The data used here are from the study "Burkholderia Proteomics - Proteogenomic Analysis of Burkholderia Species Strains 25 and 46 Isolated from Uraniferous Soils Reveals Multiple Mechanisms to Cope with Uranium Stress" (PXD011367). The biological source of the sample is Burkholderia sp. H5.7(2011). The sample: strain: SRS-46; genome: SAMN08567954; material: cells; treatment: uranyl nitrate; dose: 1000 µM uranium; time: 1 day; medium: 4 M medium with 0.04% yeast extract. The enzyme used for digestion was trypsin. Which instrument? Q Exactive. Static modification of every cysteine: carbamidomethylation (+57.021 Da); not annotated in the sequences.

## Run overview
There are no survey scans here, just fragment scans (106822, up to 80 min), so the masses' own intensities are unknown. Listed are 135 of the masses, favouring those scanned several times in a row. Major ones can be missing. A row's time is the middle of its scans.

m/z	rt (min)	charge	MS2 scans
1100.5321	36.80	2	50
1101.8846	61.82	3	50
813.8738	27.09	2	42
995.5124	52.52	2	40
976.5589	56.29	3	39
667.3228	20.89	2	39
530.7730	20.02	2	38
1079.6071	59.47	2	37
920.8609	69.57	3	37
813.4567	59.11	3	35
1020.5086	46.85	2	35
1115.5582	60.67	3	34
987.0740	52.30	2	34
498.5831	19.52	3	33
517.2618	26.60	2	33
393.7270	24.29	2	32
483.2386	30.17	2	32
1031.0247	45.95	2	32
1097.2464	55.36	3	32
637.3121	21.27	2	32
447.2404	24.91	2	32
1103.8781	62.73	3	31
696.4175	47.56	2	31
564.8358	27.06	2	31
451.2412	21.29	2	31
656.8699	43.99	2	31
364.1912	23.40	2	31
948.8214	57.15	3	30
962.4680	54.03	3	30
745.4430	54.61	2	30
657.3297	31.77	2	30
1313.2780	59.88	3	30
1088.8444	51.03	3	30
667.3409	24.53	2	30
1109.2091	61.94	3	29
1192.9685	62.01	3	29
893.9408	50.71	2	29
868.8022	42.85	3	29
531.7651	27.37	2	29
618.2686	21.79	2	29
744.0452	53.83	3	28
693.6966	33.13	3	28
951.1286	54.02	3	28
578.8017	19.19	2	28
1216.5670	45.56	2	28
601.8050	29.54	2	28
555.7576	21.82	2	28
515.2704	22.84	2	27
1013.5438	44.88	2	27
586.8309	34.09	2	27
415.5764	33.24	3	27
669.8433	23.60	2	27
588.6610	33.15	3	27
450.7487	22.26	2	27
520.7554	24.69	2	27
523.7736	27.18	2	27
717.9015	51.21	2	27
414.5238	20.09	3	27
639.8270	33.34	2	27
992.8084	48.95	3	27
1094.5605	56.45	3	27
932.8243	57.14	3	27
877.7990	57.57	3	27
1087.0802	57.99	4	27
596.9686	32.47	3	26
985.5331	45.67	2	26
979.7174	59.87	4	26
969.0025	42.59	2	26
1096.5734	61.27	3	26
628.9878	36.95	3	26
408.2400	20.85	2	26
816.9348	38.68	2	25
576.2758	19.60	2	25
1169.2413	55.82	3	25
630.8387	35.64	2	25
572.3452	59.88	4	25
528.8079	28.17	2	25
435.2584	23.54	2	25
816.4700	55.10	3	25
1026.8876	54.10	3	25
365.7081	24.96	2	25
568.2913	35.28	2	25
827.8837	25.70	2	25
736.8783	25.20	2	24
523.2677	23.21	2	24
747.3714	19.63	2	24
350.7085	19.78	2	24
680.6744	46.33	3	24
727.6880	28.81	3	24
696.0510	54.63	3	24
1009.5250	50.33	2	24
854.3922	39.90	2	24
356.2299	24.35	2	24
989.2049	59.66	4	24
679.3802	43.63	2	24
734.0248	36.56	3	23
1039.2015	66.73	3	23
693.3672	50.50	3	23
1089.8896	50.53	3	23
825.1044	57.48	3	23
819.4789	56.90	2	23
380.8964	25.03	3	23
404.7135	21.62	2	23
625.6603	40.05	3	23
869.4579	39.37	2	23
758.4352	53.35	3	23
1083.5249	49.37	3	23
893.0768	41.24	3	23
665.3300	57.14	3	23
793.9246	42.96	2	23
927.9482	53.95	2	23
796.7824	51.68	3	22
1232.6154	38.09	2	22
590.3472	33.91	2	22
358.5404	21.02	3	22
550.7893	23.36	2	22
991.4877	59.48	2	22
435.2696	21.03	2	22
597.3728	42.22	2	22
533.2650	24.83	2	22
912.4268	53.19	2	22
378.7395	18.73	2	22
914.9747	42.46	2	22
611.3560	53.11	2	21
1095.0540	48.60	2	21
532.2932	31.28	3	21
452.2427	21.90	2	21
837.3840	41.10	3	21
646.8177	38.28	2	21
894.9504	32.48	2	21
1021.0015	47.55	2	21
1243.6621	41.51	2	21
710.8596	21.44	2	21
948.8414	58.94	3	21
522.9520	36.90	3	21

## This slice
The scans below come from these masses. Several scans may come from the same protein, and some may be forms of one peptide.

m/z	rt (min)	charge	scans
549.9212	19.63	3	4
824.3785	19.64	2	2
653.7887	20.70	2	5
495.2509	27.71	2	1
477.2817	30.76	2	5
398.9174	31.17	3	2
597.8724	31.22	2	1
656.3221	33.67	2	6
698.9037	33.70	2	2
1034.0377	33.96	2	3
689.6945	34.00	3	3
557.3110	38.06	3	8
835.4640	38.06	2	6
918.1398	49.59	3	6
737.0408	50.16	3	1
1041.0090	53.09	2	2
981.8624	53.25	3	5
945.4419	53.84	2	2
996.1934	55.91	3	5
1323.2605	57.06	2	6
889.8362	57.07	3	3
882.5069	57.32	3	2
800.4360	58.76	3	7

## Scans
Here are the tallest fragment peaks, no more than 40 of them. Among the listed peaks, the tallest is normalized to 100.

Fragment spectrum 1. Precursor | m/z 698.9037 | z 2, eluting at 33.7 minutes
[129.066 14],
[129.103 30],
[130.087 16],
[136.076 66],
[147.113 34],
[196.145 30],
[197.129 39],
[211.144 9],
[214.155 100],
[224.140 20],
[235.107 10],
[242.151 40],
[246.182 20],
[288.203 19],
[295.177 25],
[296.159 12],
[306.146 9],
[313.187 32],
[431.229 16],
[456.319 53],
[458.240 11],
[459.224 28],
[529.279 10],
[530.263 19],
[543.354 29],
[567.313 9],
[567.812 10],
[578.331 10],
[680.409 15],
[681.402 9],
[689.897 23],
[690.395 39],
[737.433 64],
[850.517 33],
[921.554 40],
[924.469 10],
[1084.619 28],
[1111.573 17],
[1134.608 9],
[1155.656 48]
Assignment: QIAYAIGHSPLVK [99%]
From: Arginine biosynthesis bifunctional protein ArgJ (argJ, A0AAX2RCL5, Burkholderia cepacia)
Fragment ions: 147.113 (y1) | 246.182 (y2) | 456.319 (y4) | 543.354 (y5) | 680.409 (y6) | 737.433 (y7) | 850.517 (y8) | 921.554 (y9) | 1084.619 (y10) | 1155.656 (y11) | 578.331 (y11++) | 242.151 (b2) | 313.187 (b3) | 129.103 (y1-H2O) | 130.087 (y1-NH3) | 224.140 (b2-H2O) | 295.177 (b3-H2O) | 296.159 (b3-NH3) | 458.240 (b4-H2O) | 459.224 (b4-NH3) | 529.279 (b5-H2O) | 530.263 (b5-NH3) | 567.313 (b11-H2O++) | 214.155 (a2) | 689.897 (precursor-H2O++) | 690.395 (precursor-NH3++) | 211.144 (int(PL)) | 235.107 (int(AY)) | 306.146 (int(AYA)) | 136.076 (immonium Y) | 567.812 (b11-H2O++ isotope)

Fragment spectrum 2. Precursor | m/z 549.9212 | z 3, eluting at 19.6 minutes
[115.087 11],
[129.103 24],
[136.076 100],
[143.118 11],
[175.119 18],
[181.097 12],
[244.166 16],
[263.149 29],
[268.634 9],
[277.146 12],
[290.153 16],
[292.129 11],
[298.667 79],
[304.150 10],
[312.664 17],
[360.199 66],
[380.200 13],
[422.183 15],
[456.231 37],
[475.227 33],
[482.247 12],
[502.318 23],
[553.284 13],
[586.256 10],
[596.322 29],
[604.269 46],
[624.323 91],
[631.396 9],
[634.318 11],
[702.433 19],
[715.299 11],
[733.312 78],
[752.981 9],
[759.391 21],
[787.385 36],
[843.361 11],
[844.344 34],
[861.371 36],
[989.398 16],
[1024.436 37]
Assignment: AGGRNPAYQEEDGQR [99%]
From: Arginine biosynthesis bifunctional protein ArgJ (argJ, A0AAX2RCL5, Burkholderia cepacia)
Fragment ions: 175.119 (y1) | 360.199 (y3) | 475.227 (y4) | 604.269 (y5) | 733.312 (y6) | 861.371 (y7) | 1024.436 (y8) | 456.231 (b5) | 553.284 (b6) | 277.146 (b6++) | 624.323 (b7) | 312.664 (b7++) | 787.385 (b8) | 586.256 (y5-H2O) | 715.299 (y6-H2O) | 843.361 (y7-H2O) | 844.344 (y7-NH3) | 422.183 (y7-H2O++) | 268.634 (b6-NH3++) | 304.150 (b7-NH3++) | 596.322 (a7) | 759.391 (a8) | 292.129 (int(YQ)) | 136.076 (immonium Y)

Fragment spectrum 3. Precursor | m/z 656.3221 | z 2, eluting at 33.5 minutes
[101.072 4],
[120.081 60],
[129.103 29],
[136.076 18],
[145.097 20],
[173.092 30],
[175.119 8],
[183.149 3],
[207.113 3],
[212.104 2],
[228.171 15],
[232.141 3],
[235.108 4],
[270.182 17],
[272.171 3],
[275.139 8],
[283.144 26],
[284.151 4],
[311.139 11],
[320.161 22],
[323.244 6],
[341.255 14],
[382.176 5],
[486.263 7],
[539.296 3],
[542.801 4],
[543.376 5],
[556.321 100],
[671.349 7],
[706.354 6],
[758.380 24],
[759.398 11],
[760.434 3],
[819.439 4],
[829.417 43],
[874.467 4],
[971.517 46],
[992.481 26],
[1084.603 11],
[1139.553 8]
Assignment: TAFYASDPNLGR [99%]
From: Arginine biosynthesis bifunctional protein ArgJ (argJ, A0AAX2RCL5, Burkholderia cepacia)
Fragment ions: 175.119 (y1) | 232.141 (y2) | 556.321 (y5) | 671.349 (y6) | 758.380 (y7) | 829.417 (y8) | 992.481 (y9) | 1139.553 (y10) | 173.092 (b2) | 320.161 (b3) | 539.296 (y5-NH3) | 145.097 (a2) | 207.113 (int(YA-CO)) | 212.104 (int(PN)) | 235.108 (int(YA)) | 283.144 (int(FY-CO)) | 311.139 (int(FY)) | 382.176 (int(AFY)) | 120.081 (immonium F) | 136.076 (immonium Y)

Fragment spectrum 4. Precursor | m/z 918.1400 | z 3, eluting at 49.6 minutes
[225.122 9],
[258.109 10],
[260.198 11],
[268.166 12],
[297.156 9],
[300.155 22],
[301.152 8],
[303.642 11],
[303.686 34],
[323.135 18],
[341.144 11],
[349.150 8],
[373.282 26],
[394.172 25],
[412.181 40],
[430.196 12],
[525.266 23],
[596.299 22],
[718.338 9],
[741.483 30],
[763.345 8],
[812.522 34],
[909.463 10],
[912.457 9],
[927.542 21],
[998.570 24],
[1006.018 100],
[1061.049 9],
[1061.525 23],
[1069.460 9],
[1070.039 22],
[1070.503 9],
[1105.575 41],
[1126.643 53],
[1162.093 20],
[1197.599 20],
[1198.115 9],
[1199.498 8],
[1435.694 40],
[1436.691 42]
Assignment: unidentified

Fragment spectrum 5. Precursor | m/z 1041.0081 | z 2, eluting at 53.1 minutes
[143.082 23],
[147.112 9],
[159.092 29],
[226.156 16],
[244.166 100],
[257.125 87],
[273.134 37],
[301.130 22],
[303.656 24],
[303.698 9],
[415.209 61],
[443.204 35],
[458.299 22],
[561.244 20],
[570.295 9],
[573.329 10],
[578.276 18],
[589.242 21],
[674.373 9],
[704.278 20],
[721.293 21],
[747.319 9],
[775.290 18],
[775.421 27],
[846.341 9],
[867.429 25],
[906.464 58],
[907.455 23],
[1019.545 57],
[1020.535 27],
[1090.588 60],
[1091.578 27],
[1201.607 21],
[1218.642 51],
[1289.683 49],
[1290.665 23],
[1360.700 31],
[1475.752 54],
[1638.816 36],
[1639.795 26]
Assignment: AANWYDAAQAIMTTDTLPK [99%]
From: a variant or close relative of Arginine biosynthesis bifunctional protein ArgJ (argJ, A0AAX2RCL5, Burkholderia cepacia)
Fragment ions: 147.112 (y1) | 244.166 (y2) | 458.299 (y4) | 573.329 (y5) | 674.373 (y6) | 775.421 (y7) | 906.464 (y8) | 1019.545 (y9) | 1090.588 (y10) | 1218.642 (y11) | 1289.683 (y12) | 1360.700 (y13) | 1475.752 (y14) | 1638.816 (y15) | 143.082 (b2) | 257.125 (b3) | 443.204 (b4) | 721.293 (b6) | 226.156 (y2-H2O) | 1201.607 (y11-NH3) | 589.242 (b5-NH3) | 704.278 (b6-NH3) | 846.341 (b8-NH3) | 415.209 (a4) | 273.134 (int(NW-CO)) | 301.130 (int(NW)) | 159.092 (immonium W)

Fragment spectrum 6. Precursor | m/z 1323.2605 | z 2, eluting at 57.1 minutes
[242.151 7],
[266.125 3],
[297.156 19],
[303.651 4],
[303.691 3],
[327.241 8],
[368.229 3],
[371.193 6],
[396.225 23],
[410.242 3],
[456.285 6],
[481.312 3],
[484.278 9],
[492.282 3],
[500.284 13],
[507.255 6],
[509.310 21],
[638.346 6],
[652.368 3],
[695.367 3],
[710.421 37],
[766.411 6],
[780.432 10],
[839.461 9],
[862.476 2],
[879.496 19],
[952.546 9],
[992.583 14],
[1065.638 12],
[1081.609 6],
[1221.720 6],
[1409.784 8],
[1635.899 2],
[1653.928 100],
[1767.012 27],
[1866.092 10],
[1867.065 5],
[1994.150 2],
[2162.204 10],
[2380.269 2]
Assignment: LAGIEPAQVLPFSTGVILEPLPIDR [98%]
From: Arginine biosynthesis bifunctional protein ArgJ (argJ, A0AAX2RCL5, Burkholderia cepacia)
Fragment ions: 500.284 (y4) | 710.421 (y6) | 839.461 (y7) | 952.546 (y8) | 1065.638 (y9) | 1221.720 (y11) | 1409.784 (y13) | 1653.928 (y15) | 1767.012 (y16) | 1866.092 (y17) | 1994.150 (y18) | 2162.204 (y20) | 1081.609 (y20++) | 242.151 (b3) | 484.278 (b5) | 652.368 (b7) | 780.432 (b8) | 879.496 (b9) | 992.583 (b10) | 1635.899 (y15-H2O) | 862.476 (b9-NH3) | 456.285 (a5) | 297.156 (int(PAQ)) | 371.193 (int(AGIE)) | 396.225 (int(PAQV)) | 509.310 (int(PAQVL))

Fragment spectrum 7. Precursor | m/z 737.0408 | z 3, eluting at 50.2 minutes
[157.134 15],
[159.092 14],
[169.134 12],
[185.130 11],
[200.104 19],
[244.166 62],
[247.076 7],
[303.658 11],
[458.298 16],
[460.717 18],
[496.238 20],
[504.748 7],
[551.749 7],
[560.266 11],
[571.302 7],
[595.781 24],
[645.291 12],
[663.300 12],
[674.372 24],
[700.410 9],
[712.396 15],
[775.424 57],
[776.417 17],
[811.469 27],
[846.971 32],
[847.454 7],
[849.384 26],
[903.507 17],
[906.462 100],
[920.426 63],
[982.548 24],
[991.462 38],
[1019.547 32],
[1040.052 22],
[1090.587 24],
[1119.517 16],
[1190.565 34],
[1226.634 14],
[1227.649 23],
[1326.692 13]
Compared with scan 5, this peptide measures about 128.10 Da heavier. Shared peaks include that scan's y2, y4, y6, y7, y8, y9 and y10. Shifted by that mass: scan 5's b4 to 571.302 (b5 here), b6 to 849.384 (b7 here).
Assignment: KAANWYDAAQAIMTTDTLPK [99%]
From: a variant or close relative of Arginine biosynthesis bifunctional protein ArgJ (argJ, A0AAX2RCL5, Burkholderia cepacia)
Fragment ions: 244.166 (y2) | 458.298 (y4) | 674.372 (y6) | 775.424 (y7) | 906.462 (y8) | 1019.547 (y9) | 1090.587 (y10) | 571.302 (b5) | 849.384 (b7) | 920.426 (b8) | 460.717 (b8++) | 991.462 (b9) | 496.238 (b9++) | 1119.517 (b10) | 560.266 (b10++) | 1190.565 (b11) | 595.781 (b11++) | 551.749 (b10-NH3++) | 157.134 (int(AI-CO)) | 185.130 (int(AI)) | 200.104 (int(AQ)) | 159.092 (immonium W)

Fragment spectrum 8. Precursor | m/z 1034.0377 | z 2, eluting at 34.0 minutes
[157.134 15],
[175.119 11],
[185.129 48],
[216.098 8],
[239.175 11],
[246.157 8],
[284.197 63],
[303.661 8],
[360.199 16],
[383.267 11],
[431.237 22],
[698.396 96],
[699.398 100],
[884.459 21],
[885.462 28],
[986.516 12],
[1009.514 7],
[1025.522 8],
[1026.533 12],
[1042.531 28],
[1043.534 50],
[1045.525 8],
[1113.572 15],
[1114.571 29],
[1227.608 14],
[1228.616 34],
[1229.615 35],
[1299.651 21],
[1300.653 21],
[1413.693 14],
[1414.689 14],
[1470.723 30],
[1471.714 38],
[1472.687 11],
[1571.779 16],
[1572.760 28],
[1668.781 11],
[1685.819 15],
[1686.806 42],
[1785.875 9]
Assignment: ALVVNTGNANAGTGEPGLANAR [99%]
From: Arginine biosynthesis bifunctional protein ArgJ (argJ, A0AAX2RCL5, Burkholderia cepacia)
Fragment ions: 175.119 (y1) | 246.157 (y2) | 360.199 (y3) | 431.237 (y4) | 698.396 (y7) | 884.459 (y9) | 1042.531 (y11) | 1113.572 (y12) | 1227.608 (y13) | 185.129 (b2) | 284.197 (b3) | 383.267 (b4) | 157.134 (a2) | 216.098 (int(GTG))

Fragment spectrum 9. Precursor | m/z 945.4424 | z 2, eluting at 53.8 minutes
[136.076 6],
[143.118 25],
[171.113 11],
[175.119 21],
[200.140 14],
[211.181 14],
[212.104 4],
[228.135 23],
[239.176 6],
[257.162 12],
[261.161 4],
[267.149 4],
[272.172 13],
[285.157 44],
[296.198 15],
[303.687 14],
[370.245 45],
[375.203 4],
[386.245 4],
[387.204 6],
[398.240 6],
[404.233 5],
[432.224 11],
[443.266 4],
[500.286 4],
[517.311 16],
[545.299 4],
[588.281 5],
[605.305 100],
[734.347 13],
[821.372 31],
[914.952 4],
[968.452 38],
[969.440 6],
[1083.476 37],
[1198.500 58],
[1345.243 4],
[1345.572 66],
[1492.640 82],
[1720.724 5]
Assignment: GIGGIFFDDFSEPGFER [98%]
From: Oxygen-dependent coproporphyrinogen-III oxidase (hemF, A0AA88Z5A6, Burkholderia cepacia)
Fragment ions: 175.119 (y1) | 605.305 (y5) | 734.347 (y6) | 821.372 (y7) | 968.452 (y8) | 1083.476 (y9) | 1198.500 (y10) | 1345.572 (y11) | 1492.640 (y12) | 171.113 (b2) | 228.135 (b3) | 285.157 (b4) | 398.240 (b5) | 588.281 (y5-NH3) | 267.149 (b4-H2O) | 143.118 (a2) | 200.140 (a3) | 257.162 (a4) | 370.245 (a5) | 261.161 (int(IF)) | 375.203 (int(GGIF))

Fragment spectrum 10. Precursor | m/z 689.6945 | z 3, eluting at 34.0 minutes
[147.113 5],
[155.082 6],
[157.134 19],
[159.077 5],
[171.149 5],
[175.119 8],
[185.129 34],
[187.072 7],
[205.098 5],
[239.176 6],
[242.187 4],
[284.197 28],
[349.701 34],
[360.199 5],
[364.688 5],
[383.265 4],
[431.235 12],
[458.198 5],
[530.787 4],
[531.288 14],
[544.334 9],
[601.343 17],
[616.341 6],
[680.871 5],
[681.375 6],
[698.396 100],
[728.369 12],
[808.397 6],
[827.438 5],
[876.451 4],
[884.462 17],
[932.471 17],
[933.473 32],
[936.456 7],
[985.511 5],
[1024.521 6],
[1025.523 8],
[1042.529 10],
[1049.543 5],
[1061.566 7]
The same neutral mass as scan 8, in a different charge state and at about the same time. Shared peaks include that scan's b3, b4, y1, y3, y4, y7, y9 and y11.
Assignment: ALVVNTGNANAGTGEPGLANAR [99%]
From: Arginine biosynthesis bifunctional protein ArgJ (argJ, A0AAX2RCL5, Burkholderia cepacia)
Fragment ions: 175.119 (y1) | 360.199 (y3) | 431.235 (y4) | 601.343 (y6) | 698.396 (y7) | 349.701 (y7++) | 827.438 (y8) | 884.462 (y9) | 985.511 (y10) | 1042.529 (y11) | 185.129 (b2) | 284.197 (b3) | 383.265 (b4) | 681.375 (y7-NH3) | 1024.521 (y11-H2O) | 157.134 (a2) | 155.082 (int(PG)) | 159.077 (int(TG)) | 187.072 (int(GE)) | 1025.523 (y11-H2O isotope)

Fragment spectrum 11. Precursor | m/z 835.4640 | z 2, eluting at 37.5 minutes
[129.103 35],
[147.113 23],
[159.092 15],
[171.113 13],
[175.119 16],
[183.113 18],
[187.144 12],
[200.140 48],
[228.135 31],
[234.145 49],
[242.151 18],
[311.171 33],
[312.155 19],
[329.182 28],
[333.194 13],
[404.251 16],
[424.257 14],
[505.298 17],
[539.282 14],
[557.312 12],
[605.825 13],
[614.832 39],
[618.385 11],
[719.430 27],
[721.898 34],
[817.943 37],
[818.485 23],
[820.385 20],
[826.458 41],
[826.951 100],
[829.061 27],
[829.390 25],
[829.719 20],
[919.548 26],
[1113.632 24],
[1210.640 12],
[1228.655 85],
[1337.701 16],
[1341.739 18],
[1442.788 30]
Assignment: QVTIDGHTVTLTGISK [99%]
From: Arginine biosynthesis bifunctional protein ArgJ (argJ, A0AAX2RCL5, Burkholderia cepacia)
Fragment ions: 147.113 (y1) | 234.145 (y2) | 404.251 (y4) | 505.298 (y5) | 618.385 (y6) | 719.430 (y7) | 919.548 (y9) | 1113.632 (y11) | 557.312 (y11++) | 1228.655 (y12) | 614.832 (y12++) | 1341.739 (y13) | 1442.788 (y14) | 721.898 (y14++) | 228.135 (b2) | 329.182 (b3) | 129.103 (y1-H2O) | 1210.640 (y12-H2O) | 605.825 (y12-H2O++) | 311.171 (b3-H2O) | 312.155 (b3-NH3) | 424.257 (b4-H2O) | 539.282 (b5-H2O) | 200.140 (a2) | 826.458 (precursor-H2O++) | 826.951 (precursor-NH3++) | 171.113 (int(GI))

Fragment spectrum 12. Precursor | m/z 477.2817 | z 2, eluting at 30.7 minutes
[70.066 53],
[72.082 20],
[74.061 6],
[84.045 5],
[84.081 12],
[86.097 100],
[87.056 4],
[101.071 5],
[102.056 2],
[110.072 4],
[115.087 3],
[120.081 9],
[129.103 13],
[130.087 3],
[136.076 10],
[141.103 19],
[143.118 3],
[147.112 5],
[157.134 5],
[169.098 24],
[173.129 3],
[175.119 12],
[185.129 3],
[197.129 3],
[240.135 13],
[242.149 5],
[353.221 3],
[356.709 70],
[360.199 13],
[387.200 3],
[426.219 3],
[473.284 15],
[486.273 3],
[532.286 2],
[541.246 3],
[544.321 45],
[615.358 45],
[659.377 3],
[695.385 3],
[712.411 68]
Assignment: AGLPAALANR [99%]
From: Arginine biosynthesis bifunctional protein ArgJ (argJ, A0AAX2RCL5, Burkholderia cepacia)
Fragment ions: 175.119 (y1) | 360.199 (y3) | 473.284 (y4) | 544.321 (y5) | 615.358 (y6) | 712.411 (y7) | 356.709 (y7++) | 242.149 (b3) | 695.385 (y7-NH3) | 101.071 (a2) | 141.103 (int(PA-CO)) | 157.134 (int(AL-CO)) | 169.098 (int(PA)) | 185.129 (int(AL)) | 240.135 (int(PAA)) | 353.221 (int(LPAA)) | 70.066 (immonium P) | 86.097 (immonium L/I) | 87.056 (immonium N)

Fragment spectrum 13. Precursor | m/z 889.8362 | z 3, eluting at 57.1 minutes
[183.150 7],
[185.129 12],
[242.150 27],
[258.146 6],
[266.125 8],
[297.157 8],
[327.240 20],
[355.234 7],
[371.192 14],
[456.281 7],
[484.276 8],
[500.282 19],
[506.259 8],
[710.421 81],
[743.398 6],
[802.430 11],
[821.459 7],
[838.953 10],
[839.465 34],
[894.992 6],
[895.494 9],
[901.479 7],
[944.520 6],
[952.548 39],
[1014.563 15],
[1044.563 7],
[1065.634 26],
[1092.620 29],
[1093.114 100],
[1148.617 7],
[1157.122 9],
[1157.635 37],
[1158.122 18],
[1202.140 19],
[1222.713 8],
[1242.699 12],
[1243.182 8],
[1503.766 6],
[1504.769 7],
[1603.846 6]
Assignment: no confident match

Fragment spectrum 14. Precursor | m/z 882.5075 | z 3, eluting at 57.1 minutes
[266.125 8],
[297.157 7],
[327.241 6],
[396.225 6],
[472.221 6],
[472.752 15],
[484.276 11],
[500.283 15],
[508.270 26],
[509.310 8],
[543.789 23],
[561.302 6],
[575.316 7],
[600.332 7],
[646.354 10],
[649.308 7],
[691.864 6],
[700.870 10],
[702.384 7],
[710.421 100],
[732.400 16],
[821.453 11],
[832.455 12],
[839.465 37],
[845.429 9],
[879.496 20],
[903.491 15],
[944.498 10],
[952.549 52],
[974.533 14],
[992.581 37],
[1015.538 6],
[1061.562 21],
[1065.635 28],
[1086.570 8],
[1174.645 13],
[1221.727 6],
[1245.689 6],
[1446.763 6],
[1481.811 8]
The same neutral mass as scan 6, in a different charge state and at about the same time. The peaks in common include scan 6's b9, b10, y4, y6, y7, y8, y9 and y11.
Assignment: LAGIEPAQVLPFSTGVILEPLPIDR [90%]
From: Arginine biosynthesis bifunctional protein ArgJ (argJ, A0AAX2RCL5, Burkholderia cepacia)
Fragment ions: 500.283 (y4) | 710.421 (y6) | 839.465 (y7) | 952.549 (y8) | 1065.635 (y9) | 1221.727 (y11) | 484.276 (b5) | 879.496 (b9) | 992.581 (b10) | 1481.811 (b15) | 821.453 (y7-H2O) | 297.157 (int(PAQ)) | 396.225 (int(PAQV)) | 509.310 (int(PAQVL))

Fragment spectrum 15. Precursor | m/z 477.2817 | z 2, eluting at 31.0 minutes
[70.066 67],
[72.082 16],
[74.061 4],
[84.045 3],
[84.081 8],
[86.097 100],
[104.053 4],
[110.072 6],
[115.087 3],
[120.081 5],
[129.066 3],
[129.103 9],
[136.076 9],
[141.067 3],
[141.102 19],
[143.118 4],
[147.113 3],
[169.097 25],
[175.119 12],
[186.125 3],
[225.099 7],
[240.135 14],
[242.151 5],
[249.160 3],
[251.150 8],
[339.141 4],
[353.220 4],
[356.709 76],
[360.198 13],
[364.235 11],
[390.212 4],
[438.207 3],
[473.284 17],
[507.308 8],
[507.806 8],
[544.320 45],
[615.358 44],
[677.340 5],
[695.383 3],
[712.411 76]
Same precursor as scan 12 and at about the same time. Shared peaks include that scan's b3, y1, y3, y4, y5, y6, y7 and y7++.
Assignment: AGLPAALANR [99%]
From: Arginine biosynthesis bifunctional protein ArgJ (argJ, A0AAX2RCL5, Burkholderia cepacia)
Fragment ions: 175.119 (y1) | 360.198 (y3) | 473.284 (y4) | 544.320 (y5) | 615.358 (y6) | 712.411 (y7) | 356.709 (y7++) | 129.066 (b2) | 242.151 (b3) | 695.383 (y7-NH3) | 141.102 (int(PA-CO)) | 169.097 (int(PA)) | 240.135 (int(PAA)) | 353.220 (int(LPAA)) | 70.066 (immonium P) | 86.097 (immonium L/I)

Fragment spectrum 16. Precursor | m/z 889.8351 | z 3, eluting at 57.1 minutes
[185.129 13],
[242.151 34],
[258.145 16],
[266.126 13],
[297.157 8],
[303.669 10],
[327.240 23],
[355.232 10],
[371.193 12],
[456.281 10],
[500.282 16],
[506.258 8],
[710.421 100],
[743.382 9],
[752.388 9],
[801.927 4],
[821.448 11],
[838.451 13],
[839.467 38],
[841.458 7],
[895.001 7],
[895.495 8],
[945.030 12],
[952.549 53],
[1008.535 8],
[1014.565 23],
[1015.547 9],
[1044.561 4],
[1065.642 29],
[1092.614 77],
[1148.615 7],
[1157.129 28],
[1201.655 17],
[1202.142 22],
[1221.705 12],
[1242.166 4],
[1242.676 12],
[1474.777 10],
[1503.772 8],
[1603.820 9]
Relative to scan 6, the neutral mass is about 21.98 Da heavier. The peaks in common include that scan's b3, y4, y6, y7, y8, y9 and y11. Moved by the same mass: that scan's b5 to 506.258, b10 to 1014.565.
Assignment: LAGIEPAQVLPFSTGVILEPLPIDR, carrying a sodium ion in place of a proton (+21.982 Da) at an undetermined site [90%]
From: Arginine biosynthesis bifunctional protein ArgJ (argJ, A0AAX2RCL5, Burkholderia cepacia)
Fragment ions: 500.282 (y4) | 710.421 (y6) | 839.467 (y7) | 952.549 (y8) | 1065.642 (y9) | 1221.705 (y11) | 1157.129 (y21++) | 1242.166 (y23++) | 185.129 (b2) | 242.151 (b3) | 355.232 (b4) | 506.258 (b5) | 1014.565 (b10) | 1503.772 (b15) | 821.448 (y7-H2O) | 1148.615 (y21-NH3++) | 327.240 (a4) | 258.145 (int(TGV)) | 297.157 (int(PAQ)) | 1242.676 (y23++ isotope)

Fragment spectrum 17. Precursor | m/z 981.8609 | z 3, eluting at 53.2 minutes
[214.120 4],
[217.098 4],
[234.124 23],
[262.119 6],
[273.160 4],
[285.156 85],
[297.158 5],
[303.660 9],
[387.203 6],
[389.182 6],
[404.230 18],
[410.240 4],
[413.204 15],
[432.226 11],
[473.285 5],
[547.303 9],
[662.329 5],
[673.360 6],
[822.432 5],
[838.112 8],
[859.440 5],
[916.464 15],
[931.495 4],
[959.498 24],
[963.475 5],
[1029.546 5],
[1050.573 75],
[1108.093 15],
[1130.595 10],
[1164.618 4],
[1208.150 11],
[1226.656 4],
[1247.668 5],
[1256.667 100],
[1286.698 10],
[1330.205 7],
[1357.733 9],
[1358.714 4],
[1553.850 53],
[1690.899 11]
Assignment: AVNFPSIDPAQLHPVAGVTLGWAEANIR [99%]
From: Arginine biosynthesis bifunctional protein ArgJ (argJ, A0AAX2RCL5, Burkholderia cepacia)
Fragment ions: 473.285 (y4) | 673.360 (y6) | 859.440 (y7) | 916.464 (y8) | 1029.546 (y9) | 1130.595 (y10) | 1286.698 (y12) | 1357.733 (y13) | 1553.850 (y15) | 1690.899 (y16) | 1050.573 (y20++) | 1108.093 (y21++) | 1164.618 (y22++) | 1208.150 (y23++) | 1256.667 (y24++) | 1330.205 (y25++) | 285.156 (b3) | 432.226 (b4) | 1247.668 (y24-H2O++) | 404.230 (a4) | 214.120 (int(VN)) | 234.124 (int(NF-CO)) | 262.119 (int(NF)) | 297.158 (int(PAQ)) | 410.240 (int(PAQL)) | 413.204 (int(PSID)) | 547.303 (int(PAQLH))

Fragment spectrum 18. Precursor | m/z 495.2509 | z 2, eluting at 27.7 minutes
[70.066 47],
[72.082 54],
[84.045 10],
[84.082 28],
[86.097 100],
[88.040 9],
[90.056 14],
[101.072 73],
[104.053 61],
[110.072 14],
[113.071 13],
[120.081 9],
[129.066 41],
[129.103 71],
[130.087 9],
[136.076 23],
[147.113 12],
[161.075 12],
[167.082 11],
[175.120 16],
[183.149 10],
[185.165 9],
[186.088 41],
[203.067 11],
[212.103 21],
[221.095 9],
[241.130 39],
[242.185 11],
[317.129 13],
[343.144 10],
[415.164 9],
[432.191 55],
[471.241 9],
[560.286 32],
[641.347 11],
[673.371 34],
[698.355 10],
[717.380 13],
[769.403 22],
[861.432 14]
Assignment: GAGMIKPNMA [99%]
From: Arginine biosynthesis bifunctional protein ArgJ (argJ, A0AAX2RCL5, Burkholderia cepacia)
Fragment ions: 90.056 (y1) | 221.095 (y2) | 432.191 (y4) | 560.286 (y5) | 673.371 (y6) | 861.432 (y8) | 129.066 (b2) | 186.088 (b3) | 317.129 (b4) | 769.403 (b8) | 415.164 (y4-NH3) | 101.072 (a2) | 212.103 (int(PN)) | 242.185 (int(IK)) | 343.144 (int(PNM)) | 471.241 (int(KPNM)) | 70.066 (immonium P) | 84.082 (immonium K-NH3) | 86.097 (immonium L/I) | 104.053 (immonium M)

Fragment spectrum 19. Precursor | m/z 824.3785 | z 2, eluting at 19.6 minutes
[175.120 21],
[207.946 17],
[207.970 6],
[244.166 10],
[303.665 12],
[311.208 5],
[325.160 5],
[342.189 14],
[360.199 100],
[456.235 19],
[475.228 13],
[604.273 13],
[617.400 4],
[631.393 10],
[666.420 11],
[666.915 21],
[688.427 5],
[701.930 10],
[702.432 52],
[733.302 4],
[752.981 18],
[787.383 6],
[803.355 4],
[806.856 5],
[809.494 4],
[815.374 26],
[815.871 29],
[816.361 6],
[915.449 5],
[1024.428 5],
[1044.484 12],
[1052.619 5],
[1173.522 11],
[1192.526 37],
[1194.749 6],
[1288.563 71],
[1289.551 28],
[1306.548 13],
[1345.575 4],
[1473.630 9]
Same neutral mass as scan 2, in a different charge state and at about the same time. Recurring here: that scan's b5, b8, y1, y3, y4, y5, y6 and y8.
Assignment: AGGRNPAYQEEDGQR [99%]
From: Arginine biosynthesis bifunctional protein ArgJ (argJ, A0AAX2RCL5, Burkholderia cepacia)
Fragment ions: 175.120 (y1) | 360.199 (y3) | 475.228 (y4) | 604.273 (y5) | 733.302 (y6) | 1024.428 (y8) | 1192.526 (y10) | 1306.548 (y11) | 342.189 (b4) | 456.235 (b5) | 787.383 (b8) | 915.449 (b9) | 1044.484 (b10) | 1173.522 (b11) | 1288.563 (b12) | 1345.575 (b13) | 1473.630 (b14) | 1289.551 (y11-NH3) | 325.160 (b4-NH3) | 815.374 (precursor-H2O++) | 815.871 (precursor-NH3++)

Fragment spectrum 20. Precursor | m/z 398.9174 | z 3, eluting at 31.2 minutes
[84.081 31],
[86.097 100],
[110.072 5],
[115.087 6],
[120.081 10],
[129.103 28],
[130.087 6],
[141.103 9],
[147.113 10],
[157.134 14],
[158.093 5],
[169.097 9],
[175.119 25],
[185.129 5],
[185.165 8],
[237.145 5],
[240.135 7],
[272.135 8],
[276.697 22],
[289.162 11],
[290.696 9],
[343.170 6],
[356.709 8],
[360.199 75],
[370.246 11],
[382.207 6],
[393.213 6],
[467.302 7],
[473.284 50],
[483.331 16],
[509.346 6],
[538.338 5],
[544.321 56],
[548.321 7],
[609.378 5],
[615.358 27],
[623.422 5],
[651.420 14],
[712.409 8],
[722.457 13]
Relative to scan 12, this peptide measures about 241.18 Da heavier. The peaks in common include scan 12's y1, y3, y4, y5, y6, y7 and y7++. Shifted by that mass: that scan's b3 to 483.331 (b5 here).
Assignment: LKAGLPAALANR [98%]
From: Arginine biosynthesis bifunctional protein ArgJ (argJ, A0AAX2RCL5, Burkholderia cepacia)
Fragment ions: 175.119 (y1) | 289.162 (y2) | 360.199 (y3) | 473.284 (y4) | 237.145 (y4++) | 544.321 (y5) | 615.358 (y6) | 712.409 (y7) | 356.709 (y7++) | 370.246 (b4) | 483.331 (b5) | 290.696 (b6++) | 651.420 (b7) | 722.457 (b8) | 158.093 (y1-NH3) | 272.135 (y2-NH3) | 343.170 (y3-NH3) | 623.422 (a7) | 141.103 (int(PA-CO)) | 157.134 (int(AL-CO)) | 169.097 (int(PA)) | 185.129 (int(AL)) | 240.135 (int(PAA)) | 84.081 (immonium K-NH3) | 86.097 (immonium L/I)

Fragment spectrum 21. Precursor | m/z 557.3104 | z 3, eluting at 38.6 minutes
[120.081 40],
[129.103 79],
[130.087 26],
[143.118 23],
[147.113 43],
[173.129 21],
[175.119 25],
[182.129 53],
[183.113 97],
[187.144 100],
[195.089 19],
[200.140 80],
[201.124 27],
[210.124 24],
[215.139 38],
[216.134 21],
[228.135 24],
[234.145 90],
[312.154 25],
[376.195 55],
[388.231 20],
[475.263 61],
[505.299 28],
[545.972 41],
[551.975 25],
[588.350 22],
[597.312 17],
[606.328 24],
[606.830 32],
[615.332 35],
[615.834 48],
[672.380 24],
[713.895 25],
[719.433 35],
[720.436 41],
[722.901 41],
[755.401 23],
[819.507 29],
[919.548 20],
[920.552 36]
The same neutral mass as scan 11, at another charge. The peaks in common include that scan's b2, y1, y2, y5, y7 and y9.
Assignment: QVTIDGHTVTLTGISK [90%]
From: Arginine biosynthesis bifunctional protein ArgJ (argJ, A0AAX2RCL5, Burkholderia cepacia)
Fragment ions: 147.113 (y1) | 234.145 (y2) | 505.299 (y5) | 719.433 (y7) | 919.548 (y9) | 228.135 (b2) | 376.195 (b7++) | 129.103 (y1-H2O) | 130.087 (y1-NH3) | 216.134 (y2-H2O) | 210.124 (b2-H2O) | 312.154 (b3-NH3) | 200.140 (a2)

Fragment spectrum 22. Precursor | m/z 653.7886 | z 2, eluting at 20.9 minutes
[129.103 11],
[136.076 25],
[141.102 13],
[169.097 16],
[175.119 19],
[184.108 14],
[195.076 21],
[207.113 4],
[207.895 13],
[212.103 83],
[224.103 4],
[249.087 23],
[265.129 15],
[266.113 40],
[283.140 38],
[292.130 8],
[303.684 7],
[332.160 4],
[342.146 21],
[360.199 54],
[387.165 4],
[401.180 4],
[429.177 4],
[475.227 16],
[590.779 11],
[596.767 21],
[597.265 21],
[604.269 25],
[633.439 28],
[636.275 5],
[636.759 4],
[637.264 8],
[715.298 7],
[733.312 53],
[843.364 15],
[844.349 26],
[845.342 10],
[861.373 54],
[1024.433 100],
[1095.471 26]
Compared with scan 2, this peptide measures about 341.18 Da lighter. Recurring here: scan 2's y1, y3, y4, y5, y6, y7 and y8. Shifted by that mass: that scan's b6 to 212.103 (b2 here), b7 to 283.140 (b3 here).
Assignment: NPAYQEEDGQR [99%]
From: Arginine biosynthesis bifunctional protein ArgJ (argJ, A0AAX2RCL5, Burkholderia cepacia)
Fragment ions: 175.119 (y1) | 360.199 (y3) | 475.227 (y4) | 604.269 (y5) | 733.312 (y6) | 861.373 (y7) | 1024.433 (y8) | 1095.471 (y9) | 596.767 (y10++) | 212.103 (b2) | 283.140 (b3) | 715.298 (y6-H2O) | 843.364 (y7-H2O) | 844.349 (y7-NH3) | 195.076 (b2-NH3) | 265.129 (b3-H2O) | 266.113 (b3-NH3) | 429.177 (b4-NH3) | 184.108 (a2) | 141.102 (int(PA-CO)) | 169.097 (int(PA)) | 292.130 (int(YQ)) | 332.160 (int(PAY)) | 136.076 (immonium Y) | 597.265 (y10++ isotope)

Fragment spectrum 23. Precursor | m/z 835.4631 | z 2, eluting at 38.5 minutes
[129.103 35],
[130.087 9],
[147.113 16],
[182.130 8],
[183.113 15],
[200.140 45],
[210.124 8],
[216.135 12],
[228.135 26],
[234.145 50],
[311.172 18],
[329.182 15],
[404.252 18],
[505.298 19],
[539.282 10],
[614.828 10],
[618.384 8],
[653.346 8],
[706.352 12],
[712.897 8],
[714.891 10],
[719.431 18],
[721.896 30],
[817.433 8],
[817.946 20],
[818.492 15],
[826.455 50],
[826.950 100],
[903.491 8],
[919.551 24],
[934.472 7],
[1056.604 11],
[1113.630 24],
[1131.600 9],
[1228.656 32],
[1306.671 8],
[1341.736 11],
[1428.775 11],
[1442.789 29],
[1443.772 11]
The same precursor as scan 11. Shared peaks include that scan's y7, y9, y11, y12, y12++, y13, y14 and y14++.
Assignment: QVTIDGHTVTLTGISK [99%]
From: Arginine biosynthesis bifunctional protein ArgJ (argJ, A0AAX2RCL5, Burkholderia cepacia)
Fragment ions: 147.113 (y1) | 234.145 (y2) | 404.252 (y4) | 505.298 (y5) | 618.384 (y6) | 719.431 (y7) | 818.492 (y8) | 919.551 (y9) | 1056.604 (y10) | 1113.630 (y11) | 1228.656 (y12) | 614.828 (y12++) | 1341.736 (y13) | 1442.789 (y14) | 721.896 (y14++) | 228.135 (b2) | 329.182 (b3) | 129.103 (y1-H2O) | 130.087 (y1-NH3) | 216.135 (y2-H2O) | 712.897 (y14-H2O++) | 210.124 (b2-H2O) | 311.172 (b3-H2O) | 539.282 (b5-H2O) | 934.472 (b9-NH3) | 1306.671 (b13-NH3) | 653.346 (b13-H2O++) | 200.140 (a2) | 826.455 (precursor-H2O++) | 826.950 (precursor-NH3++)

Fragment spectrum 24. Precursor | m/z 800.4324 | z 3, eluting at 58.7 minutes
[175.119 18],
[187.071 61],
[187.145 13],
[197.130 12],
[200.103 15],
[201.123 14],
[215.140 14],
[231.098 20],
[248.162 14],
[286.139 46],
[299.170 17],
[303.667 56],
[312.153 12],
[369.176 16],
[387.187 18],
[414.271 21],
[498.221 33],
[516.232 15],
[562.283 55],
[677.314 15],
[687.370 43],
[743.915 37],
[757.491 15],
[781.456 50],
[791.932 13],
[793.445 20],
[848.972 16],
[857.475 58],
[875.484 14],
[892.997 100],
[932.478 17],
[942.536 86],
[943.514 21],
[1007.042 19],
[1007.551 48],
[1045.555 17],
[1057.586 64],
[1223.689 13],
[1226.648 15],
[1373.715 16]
Assignment: DAVTEVAQVLSQLIVRDGEGATK [99%]
From: Arginine biosynthesis bifunctional protein ArgJ (argJ, A0AAX2RCL5, Burkholderia cepacia)
Fragment ions: 248.162 (y2) | 562.283 (y6) | 677.314 (y7) | 932.478 (y9) | 1045.555 (y10) | 1373.715 (y13) | 687.370 (y13++) | 743.915 (y14++) | 793.445 (y15++) | 857.475 (y16++) | 892.997 (y17++) | 942.536 (y18++) | 1007.042 (y19++) | 1057.586 (y20++) | 187.071 (b2) | 286.139 (b3) | 387.187 (b4) | 516.232 (b5) | 848.972 (y16-NH3++) | 369.176 (b4-H2O) | 498.221 (b5-H2O) | 200.103 (int(AQ)) | 201.123 (int(VT)) | 231.098 (int(TE)) | 299.170 (int(VAQ))

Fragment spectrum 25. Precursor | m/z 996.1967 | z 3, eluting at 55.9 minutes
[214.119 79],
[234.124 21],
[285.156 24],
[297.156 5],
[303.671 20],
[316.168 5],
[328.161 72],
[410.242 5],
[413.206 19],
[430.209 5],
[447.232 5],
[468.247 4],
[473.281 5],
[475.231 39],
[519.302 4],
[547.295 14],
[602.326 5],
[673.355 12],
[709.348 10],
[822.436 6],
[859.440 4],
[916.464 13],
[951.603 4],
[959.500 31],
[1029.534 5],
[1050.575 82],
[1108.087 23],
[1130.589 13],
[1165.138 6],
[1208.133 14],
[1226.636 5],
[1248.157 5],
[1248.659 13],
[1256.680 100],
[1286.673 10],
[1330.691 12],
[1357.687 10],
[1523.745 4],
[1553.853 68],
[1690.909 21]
Compared with scan 17, the neutral mass is about 43.01 Da heavier. Shared peaks include that scan's y10, y12, y15, y16, y20++, y21++, y23++ and y24++. Moved by the same mass: that scan's b3 to 328.161, b4 to 475.231.
Assignment: [+43.0058]-AVNFPSIDPAQLHPVAGVTLGWAEANIR [90%]
From: Arginine biosynthesis bifunctional protein ArgJ (argJ, A0AAX2RCL5, Burkholderia cepacia)
Fragment ions: 473.281 (y4) | 602.326 (y5) | 673.355 (y6) | 859.440 (y7) | 916.464 (y8) | 1029.534 (y9) | 1130.589 (y10) | 1286.673 (y12) | 1553.853 (y15) | 1690.909 (y16) | 1050.575 (y20++) | 1108.087 (y21++) | 1208.133 (y23++) | 1256.680 (y24++) | 214.119 (b2) | 328.161 (b3) | 475.231 (b4) | 1248.157 (y24-NH3++) | 1248.659 (b24-H2O++) | 447.232 (a4) | 297.156 (int(PAQ)) | 410.242 (int(PAQL)) | 413.206 (int(PSID)) | 547.295 (int(PAQLH))

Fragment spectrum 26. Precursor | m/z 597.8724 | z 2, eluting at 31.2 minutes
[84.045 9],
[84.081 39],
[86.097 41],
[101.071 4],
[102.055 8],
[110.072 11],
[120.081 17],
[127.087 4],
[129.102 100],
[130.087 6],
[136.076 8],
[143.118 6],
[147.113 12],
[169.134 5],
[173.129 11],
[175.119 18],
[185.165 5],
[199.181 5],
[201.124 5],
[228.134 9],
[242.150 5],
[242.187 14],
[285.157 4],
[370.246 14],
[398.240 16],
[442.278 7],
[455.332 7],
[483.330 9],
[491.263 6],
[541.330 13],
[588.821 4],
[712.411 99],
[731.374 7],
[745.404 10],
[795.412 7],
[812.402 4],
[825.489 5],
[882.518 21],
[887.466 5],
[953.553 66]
Same neutral mass as scan 20, in a different charge state and at about the same time. The peaks in common include that scan's b4, b5, y1 and y7.
Assignment: LKAGLPAALANR [99%]
From: Arginine biosynthesis bifunctional protein ArgJ (argJ, A0AAX2RCL5, Burkholderia cepacia)
Fragment ions: 175.119 (y1) | 712.411 (y7) | 825.489 (y8) | 882.518 (y9) | 953.553 (y10) | 541.330 (y11++) | 242.187 (b2) | 370.246 (b4) | 483.330 (b5) | 455.332 (a5) | 242.150 (int(AGL)) | 84.081 (immonium K-NH3) | 86.097 (immonium L/I)

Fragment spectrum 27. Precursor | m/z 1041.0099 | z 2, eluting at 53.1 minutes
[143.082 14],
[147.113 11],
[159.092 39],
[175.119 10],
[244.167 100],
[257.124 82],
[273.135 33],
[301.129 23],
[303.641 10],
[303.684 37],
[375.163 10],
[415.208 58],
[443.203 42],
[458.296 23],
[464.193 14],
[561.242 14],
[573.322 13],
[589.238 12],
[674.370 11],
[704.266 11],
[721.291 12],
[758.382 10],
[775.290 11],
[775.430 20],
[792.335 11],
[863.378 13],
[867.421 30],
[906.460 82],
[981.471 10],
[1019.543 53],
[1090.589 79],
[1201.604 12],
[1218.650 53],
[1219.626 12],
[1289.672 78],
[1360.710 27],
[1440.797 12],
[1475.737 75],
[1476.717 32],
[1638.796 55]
The same precursor as scan 5 and at about the same time. Shared peaks include scan 5's y8, y9, y10, y11, y12, y13, y14 and y15.
Assignment: AANWYDAAQAIMTTDTLPK [99%]
From: a variant or close relative of Arginine biosynthesis bifunctional protein ArgJ (argJ, A0AAX2RCL5, Burkholderia cepacia)
Fragment ions: 147.113 (y1) | 244.167 (y2) | 458.296 (y4) | 573.322 (y5) | 674.370 (y6) | 775.430 (y7) | 906.460 (y8) | 1019.543 (y9) | 1090.589 (y10) | 1218.650 (y11) | 1289.672 (y12) | 1360.710 (y13) | 1475.737 (y14) | 1638.796 (y15) | 143.082 (b2) | 257.124 (b3) | 443.203 (b4) | 721.291 (b6) | 792.335 (b7) | 863.378 (b8) | 758.382 (y7-NH3) | 1201.604 (y11-NH3) | 589.238 (b5-NH3) | 704.266 (b6-NH3) | 775.290 (b7-NH3) | 415.208 (a4) | 273.135 (int(NW-CO)) | 301.129 (int(NW)) | 464.193 (int(NWY)) | 159.092 (immonium W)

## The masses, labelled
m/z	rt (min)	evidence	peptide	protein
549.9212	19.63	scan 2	AGGRNPAYQEEDGQR	argJ
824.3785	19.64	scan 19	AGGRNPAYQEEDGQR	argJ
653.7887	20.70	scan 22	NPAYQEEDGQR	argJ
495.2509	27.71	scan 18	GAGMIKPNMA	argJ
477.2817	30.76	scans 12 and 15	AGLPAALANR	argJ
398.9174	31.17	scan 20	LKAGLPAALANR	argJ
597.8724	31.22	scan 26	LKAGLPAALANR	argJ
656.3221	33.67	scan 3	TAFYASDPNLGR	argJ
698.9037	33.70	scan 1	QIAYAIGHSPLVK	argJ
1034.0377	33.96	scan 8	ALVVNTGNANAGTGEPGLANAR	argJ
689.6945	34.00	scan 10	ALVVNTGNANAGTGEPGLANAR	argJ
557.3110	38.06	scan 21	QVTIDGHTVTLTGISK	argJ
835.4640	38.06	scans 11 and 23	QVTIDGHTVTLTGISK	argJ
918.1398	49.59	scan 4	no label	-
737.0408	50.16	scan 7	KAANWYDAAQAIMTTDTLPK	a variant or close relative of argJ
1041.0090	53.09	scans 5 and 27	AANWYDAAQAIMTTDTLPK	a variant or close relative of argJ
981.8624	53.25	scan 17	AVNFPSIDPAQLHPVAGVTLGWAEANIR	argJ
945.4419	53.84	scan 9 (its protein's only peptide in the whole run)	GIGGIFFDDFSEPGFER	hemF (rests on one peptide)
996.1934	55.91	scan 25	[+43.0058]-AVNFPSIDPAQLHPVAGVTLGWAEANIR	argJ
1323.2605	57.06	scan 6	LAGIEPAQVLPFSTGVILEPLPIDR	argJ
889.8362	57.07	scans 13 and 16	LAGIEPAQVLPFSTGVILEPLPIDR, carrying a sodium ion in place of a proton (+21.982 Da) at an undetermined site	argJ
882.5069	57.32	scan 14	LAGIEPAQVLPFSTGVILEPLPIDR	argJ
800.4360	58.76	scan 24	DAVTEVAQVLSQLIVRDGEGATK	argJ

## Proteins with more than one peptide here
- Scans 1, 2, 3, 5, 6, 7, 8, 10, 11, 12, 14, 15, 16, 17, 18, 19, 20, 21, 22, 23, 24, 25, 26 and 27: 14 peptides of Arginine biosynthesis bifunctional protein ArgJ (argJ, A0AAX2RCL5, Burkholderia cepacia) or of its close relatives.